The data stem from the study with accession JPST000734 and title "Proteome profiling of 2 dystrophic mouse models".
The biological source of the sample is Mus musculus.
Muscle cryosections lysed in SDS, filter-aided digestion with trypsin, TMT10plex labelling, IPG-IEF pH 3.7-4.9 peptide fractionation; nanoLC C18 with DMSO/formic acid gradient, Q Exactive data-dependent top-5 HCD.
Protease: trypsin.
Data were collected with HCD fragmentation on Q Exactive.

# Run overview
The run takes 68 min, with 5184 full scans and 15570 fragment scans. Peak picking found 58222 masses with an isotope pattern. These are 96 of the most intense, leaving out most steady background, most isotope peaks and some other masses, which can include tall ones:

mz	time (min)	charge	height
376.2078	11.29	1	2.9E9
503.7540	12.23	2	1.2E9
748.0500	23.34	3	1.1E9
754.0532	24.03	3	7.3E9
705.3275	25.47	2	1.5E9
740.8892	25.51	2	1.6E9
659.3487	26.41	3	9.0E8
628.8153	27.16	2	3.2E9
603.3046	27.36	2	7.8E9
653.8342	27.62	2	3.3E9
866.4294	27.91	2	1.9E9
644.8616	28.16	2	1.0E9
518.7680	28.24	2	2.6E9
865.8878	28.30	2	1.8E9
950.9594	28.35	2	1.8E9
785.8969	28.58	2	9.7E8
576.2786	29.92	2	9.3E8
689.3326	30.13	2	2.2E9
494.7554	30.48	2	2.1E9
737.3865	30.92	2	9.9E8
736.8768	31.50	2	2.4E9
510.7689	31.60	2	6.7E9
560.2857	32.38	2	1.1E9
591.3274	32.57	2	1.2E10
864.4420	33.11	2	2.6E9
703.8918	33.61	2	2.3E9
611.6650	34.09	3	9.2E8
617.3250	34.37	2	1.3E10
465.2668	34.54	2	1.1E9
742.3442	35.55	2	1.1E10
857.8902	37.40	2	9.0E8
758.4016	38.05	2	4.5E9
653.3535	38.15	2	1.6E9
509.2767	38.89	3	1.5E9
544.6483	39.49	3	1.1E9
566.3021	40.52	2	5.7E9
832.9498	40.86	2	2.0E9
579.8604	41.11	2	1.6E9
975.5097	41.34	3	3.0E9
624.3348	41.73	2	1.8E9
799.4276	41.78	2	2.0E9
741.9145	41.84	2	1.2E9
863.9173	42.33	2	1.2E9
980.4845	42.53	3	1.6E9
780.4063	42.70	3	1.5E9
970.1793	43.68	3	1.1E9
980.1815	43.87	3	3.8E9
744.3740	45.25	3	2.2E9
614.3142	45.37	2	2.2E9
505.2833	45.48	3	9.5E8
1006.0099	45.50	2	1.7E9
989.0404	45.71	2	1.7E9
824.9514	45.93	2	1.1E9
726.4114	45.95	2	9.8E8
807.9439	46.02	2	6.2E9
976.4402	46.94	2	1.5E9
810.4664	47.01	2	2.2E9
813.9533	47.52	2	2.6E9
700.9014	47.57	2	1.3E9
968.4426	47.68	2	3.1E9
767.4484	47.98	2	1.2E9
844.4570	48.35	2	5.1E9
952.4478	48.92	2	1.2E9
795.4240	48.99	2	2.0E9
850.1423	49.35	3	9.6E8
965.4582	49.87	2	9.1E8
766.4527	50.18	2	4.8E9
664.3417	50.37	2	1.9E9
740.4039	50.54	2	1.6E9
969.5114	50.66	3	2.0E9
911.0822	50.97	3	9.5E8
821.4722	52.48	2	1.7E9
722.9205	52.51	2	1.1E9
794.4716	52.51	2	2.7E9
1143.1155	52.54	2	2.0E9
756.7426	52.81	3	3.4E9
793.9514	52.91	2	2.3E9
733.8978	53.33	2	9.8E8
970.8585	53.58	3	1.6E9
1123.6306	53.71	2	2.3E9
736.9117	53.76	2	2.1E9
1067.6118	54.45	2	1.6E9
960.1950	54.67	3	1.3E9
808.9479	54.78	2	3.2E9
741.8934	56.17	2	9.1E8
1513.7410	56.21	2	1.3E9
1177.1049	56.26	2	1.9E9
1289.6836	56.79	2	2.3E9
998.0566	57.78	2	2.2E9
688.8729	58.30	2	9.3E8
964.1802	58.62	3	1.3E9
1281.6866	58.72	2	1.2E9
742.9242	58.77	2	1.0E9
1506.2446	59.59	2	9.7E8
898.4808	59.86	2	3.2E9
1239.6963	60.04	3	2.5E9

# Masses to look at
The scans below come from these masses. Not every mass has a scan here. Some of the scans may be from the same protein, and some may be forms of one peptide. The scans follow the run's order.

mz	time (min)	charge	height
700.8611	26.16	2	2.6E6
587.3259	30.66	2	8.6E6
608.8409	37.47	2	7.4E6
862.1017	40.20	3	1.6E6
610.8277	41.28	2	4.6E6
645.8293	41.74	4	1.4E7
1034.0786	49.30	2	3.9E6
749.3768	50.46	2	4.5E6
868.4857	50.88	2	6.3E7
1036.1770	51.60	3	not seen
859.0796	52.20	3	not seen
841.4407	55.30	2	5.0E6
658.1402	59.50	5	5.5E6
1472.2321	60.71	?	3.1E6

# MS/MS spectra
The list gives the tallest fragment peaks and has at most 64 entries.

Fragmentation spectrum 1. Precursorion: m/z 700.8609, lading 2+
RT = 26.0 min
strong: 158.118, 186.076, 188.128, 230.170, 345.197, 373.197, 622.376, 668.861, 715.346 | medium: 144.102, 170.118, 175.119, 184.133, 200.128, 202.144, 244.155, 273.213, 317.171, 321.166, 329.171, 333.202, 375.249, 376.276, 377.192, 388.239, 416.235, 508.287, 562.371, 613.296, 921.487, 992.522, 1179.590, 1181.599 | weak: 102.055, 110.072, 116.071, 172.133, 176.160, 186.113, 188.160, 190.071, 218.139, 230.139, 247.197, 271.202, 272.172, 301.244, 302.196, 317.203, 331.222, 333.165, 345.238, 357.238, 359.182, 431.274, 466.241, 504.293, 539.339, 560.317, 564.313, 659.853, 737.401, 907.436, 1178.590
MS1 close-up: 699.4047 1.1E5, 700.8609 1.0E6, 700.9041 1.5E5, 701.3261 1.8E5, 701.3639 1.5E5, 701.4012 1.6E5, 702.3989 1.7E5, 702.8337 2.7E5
Peak assignments: 230.170 -> whole tag; 317.203 -> a1; 345.197 -> b1; 376.276 -> y1; 388.239 -> a2; 416.235 -> b2; 539.339 -> y2; 622.376 -> y3-CH4SO; 668.861 -> precursor-CH4SO²⁺; 715.346 -> b5; 737.401 -> y4-CH4SO; 921.487 -> y6-CH4SO; 992.522 -> y7-CH4SO
Sequence: (+229.16)-DAPSDM(+15.99)YK(+229.16) 98%

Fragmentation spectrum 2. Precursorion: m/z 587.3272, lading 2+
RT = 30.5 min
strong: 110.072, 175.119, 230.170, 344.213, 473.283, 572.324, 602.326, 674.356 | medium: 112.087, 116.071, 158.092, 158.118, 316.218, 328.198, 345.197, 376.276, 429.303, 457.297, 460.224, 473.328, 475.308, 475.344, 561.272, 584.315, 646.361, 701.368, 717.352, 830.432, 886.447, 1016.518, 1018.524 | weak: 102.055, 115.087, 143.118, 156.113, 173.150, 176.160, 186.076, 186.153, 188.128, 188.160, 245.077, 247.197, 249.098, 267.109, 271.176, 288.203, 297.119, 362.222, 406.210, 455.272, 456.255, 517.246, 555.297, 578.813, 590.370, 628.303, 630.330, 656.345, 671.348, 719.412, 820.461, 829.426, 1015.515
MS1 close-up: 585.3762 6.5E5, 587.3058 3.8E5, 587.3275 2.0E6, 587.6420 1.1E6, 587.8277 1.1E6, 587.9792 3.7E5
Peak assignments: 102.055 -> E immonium; 112.087 -> R-NH3 immonium; 158.092 -> y1-NH3; 175.119 -> y1; 230.170 -> whole tag; 245.077 -> int(N(+0.98)E); 271.176 -> y2-NH3; 288.203 -> y2; 316.218 -> a1; 328.198 -> y3-NH3; 344.213 -> b1; 429.303 -> a2; 455.272 -> y4-H2O; 456.255 -> y4-NH3; 457.297 -> b2; 473.283 -> y4; 555.297 -> b3-NH3; 572.324 -> b3; 578.813 -> precursor-NH3²⁺; 584.315 -> y5-H2O; 602.326 -> y5; 701.368 -> b4; 717.352 -> y6; 829.426 -> b5; 830.432 -> y7; 886.447 -> b6
Sequence: (+229.16)-NLN(+0.98)EQGLR 99%

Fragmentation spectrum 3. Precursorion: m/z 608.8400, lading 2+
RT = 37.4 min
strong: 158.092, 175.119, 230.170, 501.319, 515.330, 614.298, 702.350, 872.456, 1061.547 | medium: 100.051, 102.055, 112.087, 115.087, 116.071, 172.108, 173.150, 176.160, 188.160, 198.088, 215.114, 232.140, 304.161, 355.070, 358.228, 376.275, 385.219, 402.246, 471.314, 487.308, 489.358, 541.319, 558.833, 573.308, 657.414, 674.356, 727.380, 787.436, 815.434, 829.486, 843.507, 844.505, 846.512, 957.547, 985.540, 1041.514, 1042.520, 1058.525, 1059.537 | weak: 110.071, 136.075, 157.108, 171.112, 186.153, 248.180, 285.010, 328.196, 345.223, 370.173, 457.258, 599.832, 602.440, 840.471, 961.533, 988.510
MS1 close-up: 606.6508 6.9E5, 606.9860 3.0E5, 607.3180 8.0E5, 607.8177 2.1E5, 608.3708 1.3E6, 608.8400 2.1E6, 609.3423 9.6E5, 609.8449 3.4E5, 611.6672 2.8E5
Peak assignments: 102.055 -> E immonium; 112.087 -> R-NH3 immonium; 157.108 -> y1-H2O; 158.092 -> y1-NH3; 175.119 -> y1; 215.114 -> y2-NH3; 230.170 -> whole tag; 232.140 -> y2; 328.196 -> y3-NH3; 345.223 -> y3; 385.219 -> y4-NH3; 402.246 -> y4; 515.330 -> y5; 573.308 -> b2; 599.832 -> precursor-H2O²⁺; 674.356 -> a3; 702.350 -> b3; 787.436 -> a4; 815.434 -> b4; 872.456 -> b5; 957.547 -> a6; 985.540 -> b6
Sequence: (+229.16)-DK(+100.02)ELGLGR 90%

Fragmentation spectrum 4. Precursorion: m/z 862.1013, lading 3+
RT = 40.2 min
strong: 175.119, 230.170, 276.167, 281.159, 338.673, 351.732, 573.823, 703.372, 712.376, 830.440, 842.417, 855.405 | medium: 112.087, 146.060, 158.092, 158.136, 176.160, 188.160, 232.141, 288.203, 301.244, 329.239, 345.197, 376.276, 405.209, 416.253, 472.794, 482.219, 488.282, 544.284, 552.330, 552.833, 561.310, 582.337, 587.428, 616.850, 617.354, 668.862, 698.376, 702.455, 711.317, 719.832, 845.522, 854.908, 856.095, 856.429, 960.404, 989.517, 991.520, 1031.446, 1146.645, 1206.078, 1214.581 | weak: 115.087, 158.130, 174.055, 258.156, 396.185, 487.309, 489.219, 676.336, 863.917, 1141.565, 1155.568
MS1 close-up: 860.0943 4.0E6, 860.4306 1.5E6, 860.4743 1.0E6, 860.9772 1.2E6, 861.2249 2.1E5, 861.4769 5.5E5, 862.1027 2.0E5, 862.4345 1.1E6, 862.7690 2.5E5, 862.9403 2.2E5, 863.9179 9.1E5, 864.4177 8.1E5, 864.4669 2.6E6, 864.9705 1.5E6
Peak assignments: 112.087 -> R-NH3 immonium; 158.092 -> y1-NH3; 175.119 -> y1; 230.170 -> whole tag; 258.156 -> y2-H2O; 276.167 -> y2; 281.159 -> y4²⁺; 338.673 -> y5²⁺; 351.732 -> b2²⁺; 396.185 -> y6²⁺; 405.209 -> y3; 416.253 -> b3²⁺; 472.794 -> b4²⁺; 489.219 -> y8²⁺; 544.284 -> y4-NH3; 561.310 -> y4; 573.823 -> b6²⁺; 587.428 -> b1; 668.862 -> b7²⁺; 676.336 -> y5; 702.455 -> b2; 703.372 -> b8-H2O²⁺; 711.317 -> y12-NH3²⁺; 712.376 -> b8²⁺; 719.832 -> y12²⁺; 856.095 -> precursor-H2O³⁺; 856.429 -> precursor-NH3³⁺; 960.404 -> y8-NH3; 1031.446 -> y9-NH3; 1146.645 -> b6
Sequence: (+229.16)-K(+229.16)DELSDW(+3.99)SLAGEDDRETR 90%

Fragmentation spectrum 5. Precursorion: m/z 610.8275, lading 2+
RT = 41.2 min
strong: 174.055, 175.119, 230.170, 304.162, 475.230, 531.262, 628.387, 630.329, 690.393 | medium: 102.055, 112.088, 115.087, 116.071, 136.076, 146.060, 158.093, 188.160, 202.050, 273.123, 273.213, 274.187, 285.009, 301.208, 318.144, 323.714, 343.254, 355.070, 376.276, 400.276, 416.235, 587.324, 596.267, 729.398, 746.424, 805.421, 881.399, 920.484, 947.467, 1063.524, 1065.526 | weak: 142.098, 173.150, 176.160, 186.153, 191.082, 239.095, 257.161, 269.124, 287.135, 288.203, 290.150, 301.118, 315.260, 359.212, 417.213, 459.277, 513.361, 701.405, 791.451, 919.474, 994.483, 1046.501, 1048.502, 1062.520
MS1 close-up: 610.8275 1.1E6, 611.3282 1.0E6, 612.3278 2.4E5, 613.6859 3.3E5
Peak assignments: 112.088 -> R-NH3 immonium; 158.093 -> y1-NH3; 175.119 -> y1; 230.170 -> whole tag; 257.161 -> y2-NH3; 273.213 -> a1; 274.187 -> y2; 290.150 -> int(VW(+31.99)-CO); 301.208 -> b1; 318.144 -> int(VW(+31.99)); 416.235 -> b2; 417.213 -> int(VVW(+31.99)); 475.230 -> y3-NH3; 531.262 -> b3; 630.329 -> b4; 690.393 -> y5; 701.405 -> a5; 729.398 -> b5; 805.421 -> y6; 919.474 -> a6; 947.467 -> b6
Sequence: (+229.16)-ADDVVW(+31.99)VR 90%

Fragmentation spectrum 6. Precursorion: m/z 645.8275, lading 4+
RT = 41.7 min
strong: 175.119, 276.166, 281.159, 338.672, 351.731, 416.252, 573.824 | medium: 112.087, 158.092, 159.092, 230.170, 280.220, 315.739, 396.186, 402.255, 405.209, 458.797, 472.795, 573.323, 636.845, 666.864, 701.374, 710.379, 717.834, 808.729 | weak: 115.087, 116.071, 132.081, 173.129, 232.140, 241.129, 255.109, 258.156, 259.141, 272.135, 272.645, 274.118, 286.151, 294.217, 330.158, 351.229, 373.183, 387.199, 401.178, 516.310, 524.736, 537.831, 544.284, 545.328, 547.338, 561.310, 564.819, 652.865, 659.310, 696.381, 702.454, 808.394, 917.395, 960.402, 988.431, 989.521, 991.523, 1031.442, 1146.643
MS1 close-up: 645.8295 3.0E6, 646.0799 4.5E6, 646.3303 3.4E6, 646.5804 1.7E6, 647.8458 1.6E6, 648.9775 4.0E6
Compared with scan 4, this peptide measures about 4.00 Da lighter. Shared peaks include that scan's b6²⁺, y1, y2, y3, y4, y4²⁺, y5²⁺ and y6²⁺. Moved by the same mass, divided by the ion's charge: that scan's b7²⁺ to 666.864, b8²⁺ to 710.379, y12²⁺ to 717.834.
Peak assignments: 112.087 -> R-NH3 immonium; 158.092 -> y1-NH3; 159.092 -> W immonium; 175.119 -> y1; 230.170 -> whole tag; 258.156 -> y2-H2O; 259.141 -> y2-NH3; 272.135 -> int(DR); 272.645 -> y4-NH3²⁺; 274.118 -> int(WS); 276.166 -> y2; 281.159 -> y4²⁺; 286.151 -> int(RE); 294.217 -> b1²⁺; 330.158 -> y5-NH3²⁺; 338.672 -> y5²⁺; 351.731 -> b2²⁺; 387.199 -> y3-H2O; 396.186 -> y6²⁺; 401.178 -> int(DRE); 405.209 -> y3; 416.252 -> b3²⁺; 472.795 -> b4²⁺; 516.310 -> b5²⁺; 524.736 -> y9²⁺; 544.284 -> y4-NH3; 561.310 -> y4; 564.819 -> b6-H2O²⁺; 573.824 -> b6²⁺; 659.310 -> y5-NH3; 666.864 -> b7²⁺; 701.374 -> b8-H2O²⁺; 702.454 -> b2; 710.379 -> b8²⁺; 717.834 -> y12²⁺; 960.402 -> y8-NH3; 988.431 -> y17-H2O²⁺; 1031.442 -> y9-NH3; 1146.643 -> b6
Sequence: (+229.16)-K(+229.16)DELSDWSLAGEDDRETR 99%

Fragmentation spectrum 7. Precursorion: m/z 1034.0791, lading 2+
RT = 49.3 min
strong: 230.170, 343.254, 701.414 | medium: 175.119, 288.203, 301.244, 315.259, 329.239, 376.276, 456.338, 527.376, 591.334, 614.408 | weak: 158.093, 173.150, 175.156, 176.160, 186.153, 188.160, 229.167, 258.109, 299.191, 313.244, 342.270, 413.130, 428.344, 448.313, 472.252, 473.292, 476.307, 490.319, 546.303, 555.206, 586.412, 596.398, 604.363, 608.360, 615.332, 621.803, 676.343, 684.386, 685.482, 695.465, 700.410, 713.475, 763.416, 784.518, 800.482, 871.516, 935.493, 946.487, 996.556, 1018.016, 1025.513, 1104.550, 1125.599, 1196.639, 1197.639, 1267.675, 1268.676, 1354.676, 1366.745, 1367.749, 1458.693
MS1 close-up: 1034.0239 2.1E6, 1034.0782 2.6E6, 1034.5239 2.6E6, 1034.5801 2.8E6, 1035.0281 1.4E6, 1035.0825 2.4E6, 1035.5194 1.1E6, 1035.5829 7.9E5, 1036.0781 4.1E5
Peak assignments: 230.170 -> whole tag; 315.259 -> a1; 343.254 -> b1; 376.276 -> y1; 413.130 -> int(AD(-18.01)DE); 428.344 -> a2; 456.338 -> b2; 473.292 -> y2-NH3; 490.319 -> y2; 527.376 -> b3; 586.412 -> a4; 596.398 -> b4-H2O; 604.363 -> y3; 614.408 -> b4; 684.386 -> y4-NH3; 685.482 -> a5; 695.465 -> b5-H2O; 701.414 -> y4; 713.475 -> b5; 784.518 -> b6; 800.482 -> y5; 871.516 -> y6; 996.556 -> b8; 1125.599 -> b9; 1196.639 -> b10; 1197.639 -> b10 iso1; 1267.675 -> b11; 1268.676 -> b11 iso1; 1354.676 -> y11; 1366.745 -> b12; 1367.749 -> b12 iso1
Sequence: (+229.16)-LIASVAD(-18.01)DEAAVPNNK(+229.16) 45%; or (+229.16)-LIASVADD(-18.01)EAAVPNNK(+229.16) 45%

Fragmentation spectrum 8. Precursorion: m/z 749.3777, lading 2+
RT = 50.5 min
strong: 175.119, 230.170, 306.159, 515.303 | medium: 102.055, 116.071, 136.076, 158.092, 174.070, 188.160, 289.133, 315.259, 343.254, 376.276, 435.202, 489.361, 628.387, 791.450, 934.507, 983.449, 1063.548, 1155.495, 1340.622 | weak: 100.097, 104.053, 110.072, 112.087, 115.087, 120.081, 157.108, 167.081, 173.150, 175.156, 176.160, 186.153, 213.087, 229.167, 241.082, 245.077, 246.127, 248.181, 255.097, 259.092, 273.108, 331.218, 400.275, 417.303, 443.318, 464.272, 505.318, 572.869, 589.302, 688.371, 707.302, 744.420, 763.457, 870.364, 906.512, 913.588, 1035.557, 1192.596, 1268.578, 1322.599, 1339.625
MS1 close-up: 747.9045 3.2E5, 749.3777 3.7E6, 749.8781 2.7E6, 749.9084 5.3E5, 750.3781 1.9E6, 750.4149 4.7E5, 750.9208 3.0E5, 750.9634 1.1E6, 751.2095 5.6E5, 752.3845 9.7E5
Peak assignments: 102.055 -> E immonium; 104.053 -> M immonium; 112.087 -> R-NH3 immonium; 136.076 -> Y immonium; 157.108 -> y1-H2O; 158.092 -> y1-NH3; 175.119 -> y1; 230.170 -> whole tag; 241.082 -> int(EE-H2O); 255.097 -> int(E(+14.02)E-H2O); 259.092 -> int(EE); 273.108 -> int(E(+14.02)E); 289.133 -> y2-NH3; 306.159 -> y2; 315.259 -> a1; 343.254 -> b1; 400.275 -> b2; 435.202 -> y3; 515.303 -> b3; 628.387 -> b4; 707.302 -> y5; 763.457 -> a5; 791.450 -> b5; 870.364 -> y6; 906.512 -> a6; 934.507 -> b6; 983.449 -> y7; 1035.557 -> a7; 1063.548 -> b7; 1155.495 -> y9; 1192.596 -> b8
Sequence: (+229.16)-LGDLYE(+14.02)EEMR 85%

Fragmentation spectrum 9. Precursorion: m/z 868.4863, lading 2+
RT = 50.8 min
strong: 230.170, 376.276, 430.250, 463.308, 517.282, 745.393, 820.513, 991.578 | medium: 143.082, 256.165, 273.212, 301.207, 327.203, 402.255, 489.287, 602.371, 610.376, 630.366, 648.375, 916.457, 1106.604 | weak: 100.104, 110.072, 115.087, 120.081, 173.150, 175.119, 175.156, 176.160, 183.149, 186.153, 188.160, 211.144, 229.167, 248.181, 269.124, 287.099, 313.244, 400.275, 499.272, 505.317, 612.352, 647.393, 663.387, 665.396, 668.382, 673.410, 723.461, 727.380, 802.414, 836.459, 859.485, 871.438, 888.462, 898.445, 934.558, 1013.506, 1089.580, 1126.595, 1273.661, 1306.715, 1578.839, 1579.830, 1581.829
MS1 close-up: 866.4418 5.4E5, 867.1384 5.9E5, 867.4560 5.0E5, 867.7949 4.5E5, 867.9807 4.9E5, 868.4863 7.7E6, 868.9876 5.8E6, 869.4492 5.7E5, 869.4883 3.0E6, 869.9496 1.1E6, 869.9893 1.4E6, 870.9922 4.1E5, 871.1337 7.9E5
Peak assignments: 120.081 -> F immonium; 183.149 -> int(PL-CO); 211.144 -> int(PL); 230.170 -> whole tag; 269.124 -> int(GNP); 273.212 -> a1; 287.099 -> int(N(+0.98)GN); 301.207 -> b1; 376.276 -> y1; 402.255 -> a2; 430.250 -> b2; 463.308 -> y2; 489.287 -> a3; 499.272 -> b3-H2O; 517.282 -> b3; 602.371 -> a4; 610.376 -> y3; 612.352 -> b4-H2O; 630.366 -> b4; 723.461 -> y4; 727.380 -> b5-H2O; 745.393 -> b5; 802.414 -> b6; 820.513 -> y5; 859.485 -> precursor-H2O²⁺; 888.462 -> a7; 898.445 -> b7-H2O; 916.457 -> b7; 934.558 -> y6; 991.578 -> y7; 1013.506 -> b8; 1089.580 -> y8-NH3; 1106.604 -> y8; 1126.595 -> b9; 1273.661 -> b10; 1306.715 -> y10
Sequence: (+229.16)-AESLN(+0.98)GNPLFSK(+229.16) 99%

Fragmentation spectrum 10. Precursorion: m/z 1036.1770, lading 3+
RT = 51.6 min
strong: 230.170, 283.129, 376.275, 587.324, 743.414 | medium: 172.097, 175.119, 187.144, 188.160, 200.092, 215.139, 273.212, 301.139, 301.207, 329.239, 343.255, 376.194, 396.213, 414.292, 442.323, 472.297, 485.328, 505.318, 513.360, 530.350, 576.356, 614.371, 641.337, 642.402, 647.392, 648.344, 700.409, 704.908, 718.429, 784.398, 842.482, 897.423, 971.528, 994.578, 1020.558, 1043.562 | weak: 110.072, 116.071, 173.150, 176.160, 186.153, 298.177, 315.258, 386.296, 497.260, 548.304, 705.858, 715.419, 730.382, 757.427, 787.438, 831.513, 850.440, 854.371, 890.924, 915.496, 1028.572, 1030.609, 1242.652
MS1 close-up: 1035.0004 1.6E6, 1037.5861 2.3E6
Peak assignments: 230.170 -> whole tag; 273.212 -> a1; 301.207 -> b1; 376.275 -> y1; 386.296 -> a2; 414.292 -> b2; 485.328 -> b3; 530.350 -> y3; 548.304 -> y7²⁺; 614.371 -> b4; 648.344 -> y9²⁺; 705.858 -> y10²⁺; 715.419 -> a5; 743.414 -> b5; 842.482 -> b6; 897.423 -> y14²⁺; 971.528 -> b7
Sequence: (+229.16)-ALAEEVEVQDGPNDDGE(+14.02)MFMRPGK(+229.16) 55%; or (+229.16)-ALAEEVEVQDGPNDDGEMFMR(+14.02)PGK(+229.16) 15%; or (+229.16)-ALAEEVEVQDGPNDD(+14.02)GEMFMRPGK(+229.16) 10%

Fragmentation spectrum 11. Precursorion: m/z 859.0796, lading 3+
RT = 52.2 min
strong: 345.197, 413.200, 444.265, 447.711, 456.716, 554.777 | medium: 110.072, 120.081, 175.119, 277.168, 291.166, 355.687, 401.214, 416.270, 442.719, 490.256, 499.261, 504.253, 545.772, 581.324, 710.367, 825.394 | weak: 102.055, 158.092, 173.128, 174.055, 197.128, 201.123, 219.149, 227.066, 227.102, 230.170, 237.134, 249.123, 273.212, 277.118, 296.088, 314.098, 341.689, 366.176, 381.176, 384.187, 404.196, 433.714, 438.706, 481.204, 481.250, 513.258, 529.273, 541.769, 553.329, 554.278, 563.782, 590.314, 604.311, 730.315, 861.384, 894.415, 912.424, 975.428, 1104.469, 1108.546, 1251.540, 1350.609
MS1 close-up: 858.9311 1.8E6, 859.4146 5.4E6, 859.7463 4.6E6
Peak assignments: 102.055 -> E immonium; 110.072 -> H immonium; 120.081 -> F immonium; 158.092 -> y1-NH3; 173.128 -> int(SL-CO); 175.119 -> y1; 201.123 -> int(SL); 227.102 -> int(PE); 230.170 -> whole tag; 237.134 -> int(VH); 249.123 -> int(FE-CO); 277.118 -> int(FE); 291.166 -> b3²⁺; 345.197 -> b1; 355.687 -> b4²⁺; 366.176 -> int(VHE); 384.187 -> y3-NH3; 401.214 -> y3; 404.196 -> b5-H2O²⁺; 413.200 -> b5²⁺; 416.270 -> a2; 444.265 -> b2; 447.711 -> b6-H2O²⁺; 456.716 -> b6²⁺; 481.204 -> int(VHED); 504.253 -> b7-H2O²⁺; 513.258 -> b7²⁺; 529.273 -> y4; 553.329 -> a3; 554.777 -> b8-H2O²⁺; 563.782 -> b8²⁺; 581.324 -> b3; 604.311 -> b9-H2O²⁺; 710.367 -> b4; 730.315 -> y5-NH3; 825.394 -> b5; 861.384 -> y6; 894.415 -> b6-H2O; 912.424 -> b6; 975.428 -> y7; 1104.469 -> y8; 1108.546 -> b8-H2O; 1251.540 -> y9; 1350.609 -> y10
Sequence: (+229.16)-DVHEDSLTVVFENNW(+31.99)QPER 90%

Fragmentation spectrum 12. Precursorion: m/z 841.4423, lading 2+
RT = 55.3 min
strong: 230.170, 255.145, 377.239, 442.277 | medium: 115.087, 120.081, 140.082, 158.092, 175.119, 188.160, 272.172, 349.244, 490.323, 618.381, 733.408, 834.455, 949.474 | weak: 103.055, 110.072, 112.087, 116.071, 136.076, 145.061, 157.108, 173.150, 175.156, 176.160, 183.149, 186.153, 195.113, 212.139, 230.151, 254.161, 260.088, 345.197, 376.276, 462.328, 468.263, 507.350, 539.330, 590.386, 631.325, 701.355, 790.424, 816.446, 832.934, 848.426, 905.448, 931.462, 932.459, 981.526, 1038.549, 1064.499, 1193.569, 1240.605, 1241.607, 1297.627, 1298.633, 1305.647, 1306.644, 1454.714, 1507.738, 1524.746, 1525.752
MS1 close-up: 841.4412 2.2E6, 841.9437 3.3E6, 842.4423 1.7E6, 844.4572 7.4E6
Peak assignments: 112.087 -> R-NH3 immonium; 120.081 -> F immonium; 145.061 -> int(GS); 157.108 -> y1-H2O; 158.092 -> y1-NH3; 175.119 -> y1; 230.170 -> whole tag; 254.161 -> y2-H2O; 255.145 -> y2-NH3; 260.088 -> int(GSD); 272.172 -> y2; 349.244 -> a1; 377.239 -> b1; 442.277 -> y4; 462.328 -> a2; 490.323 -> b2; 590.386 -> a3; 618.381 -> b3; 701.355 -> y7; 733.408 -> b4; 816.446 -> b5-H2O; 832.934 -> precursor-NH3²⁺; 834.455 -> b5; 848.426 -> y8; 931.462 -> y9-H2O; 932.459 -> y9-H2O iso1; 949.474 -> y9; 981.526 -> b6; 1038.549 -> b7; 1064.499 -> y10; 1240.605 -> b9; 1241.607 -> b9 iso1; 1297.627 -> b10; 1298.633 -> b10 iso1; 1305.647 -> y12; 1306.644 -> y12 iso1
Sequence: (+229.16)-FLQDTFGSDGLPR 99%

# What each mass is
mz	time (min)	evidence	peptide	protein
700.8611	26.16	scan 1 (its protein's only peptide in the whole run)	(+229.16)-DAPSDM(+15.99)YK(+229.16)	Capn3 (rests on one peptide)
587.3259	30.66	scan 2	(+229.16)-NLN(+0.98)EQGLR	Col6a2
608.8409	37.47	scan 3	(+229.16)-DK(+100.02)ELGLGR	Capn1
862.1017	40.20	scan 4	(+229.16)-K(+229.16)DELSDW(+3.99)SLAGEDDRETR	Fxr1
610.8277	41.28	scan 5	(+229.16)-ADDVVW(+31.99)VR	Dars1
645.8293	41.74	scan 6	(+229.16)-K(+229.16)DELSDWSLAGEDDRETR	Fxr1
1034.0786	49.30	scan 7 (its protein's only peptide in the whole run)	(+229.16)-LIASVAD(-18.01)DEAAVPNNK(+229.16) (site uncertain)	Ldhb (rests on one peptide)
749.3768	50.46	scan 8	(+229.16)-LGDLYE(+14.02)EEMR	Vim
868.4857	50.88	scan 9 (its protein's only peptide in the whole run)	(+229.16)-AESLN(+0.98)GNPLFSK(+229.16)	Fech (rests on one peptide)
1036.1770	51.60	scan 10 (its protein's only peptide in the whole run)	(+229.16)-ALAEEVEVQDGPNDDGE(+14.02)MFMRPGK(+229.16) (uncertain)	Cyc1, if the peptide is right (rests on one peptide)
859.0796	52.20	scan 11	(+229.16)-DVHEDSLTVVFENNW(+31.99)QPER	Fxr1
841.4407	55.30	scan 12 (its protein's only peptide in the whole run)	(+229.16)-FLQDTFGSDGLPR	Man2b1 (rests on one peptide)
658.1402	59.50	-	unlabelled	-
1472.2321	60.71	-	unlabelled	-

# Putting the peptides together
- Scans 4, 6 and 11: 2 peptides of RNA-binding protein FXR1 (Fxr1, Q61584). These scans cover residues 22-40 and 445-462 of its 677 residues.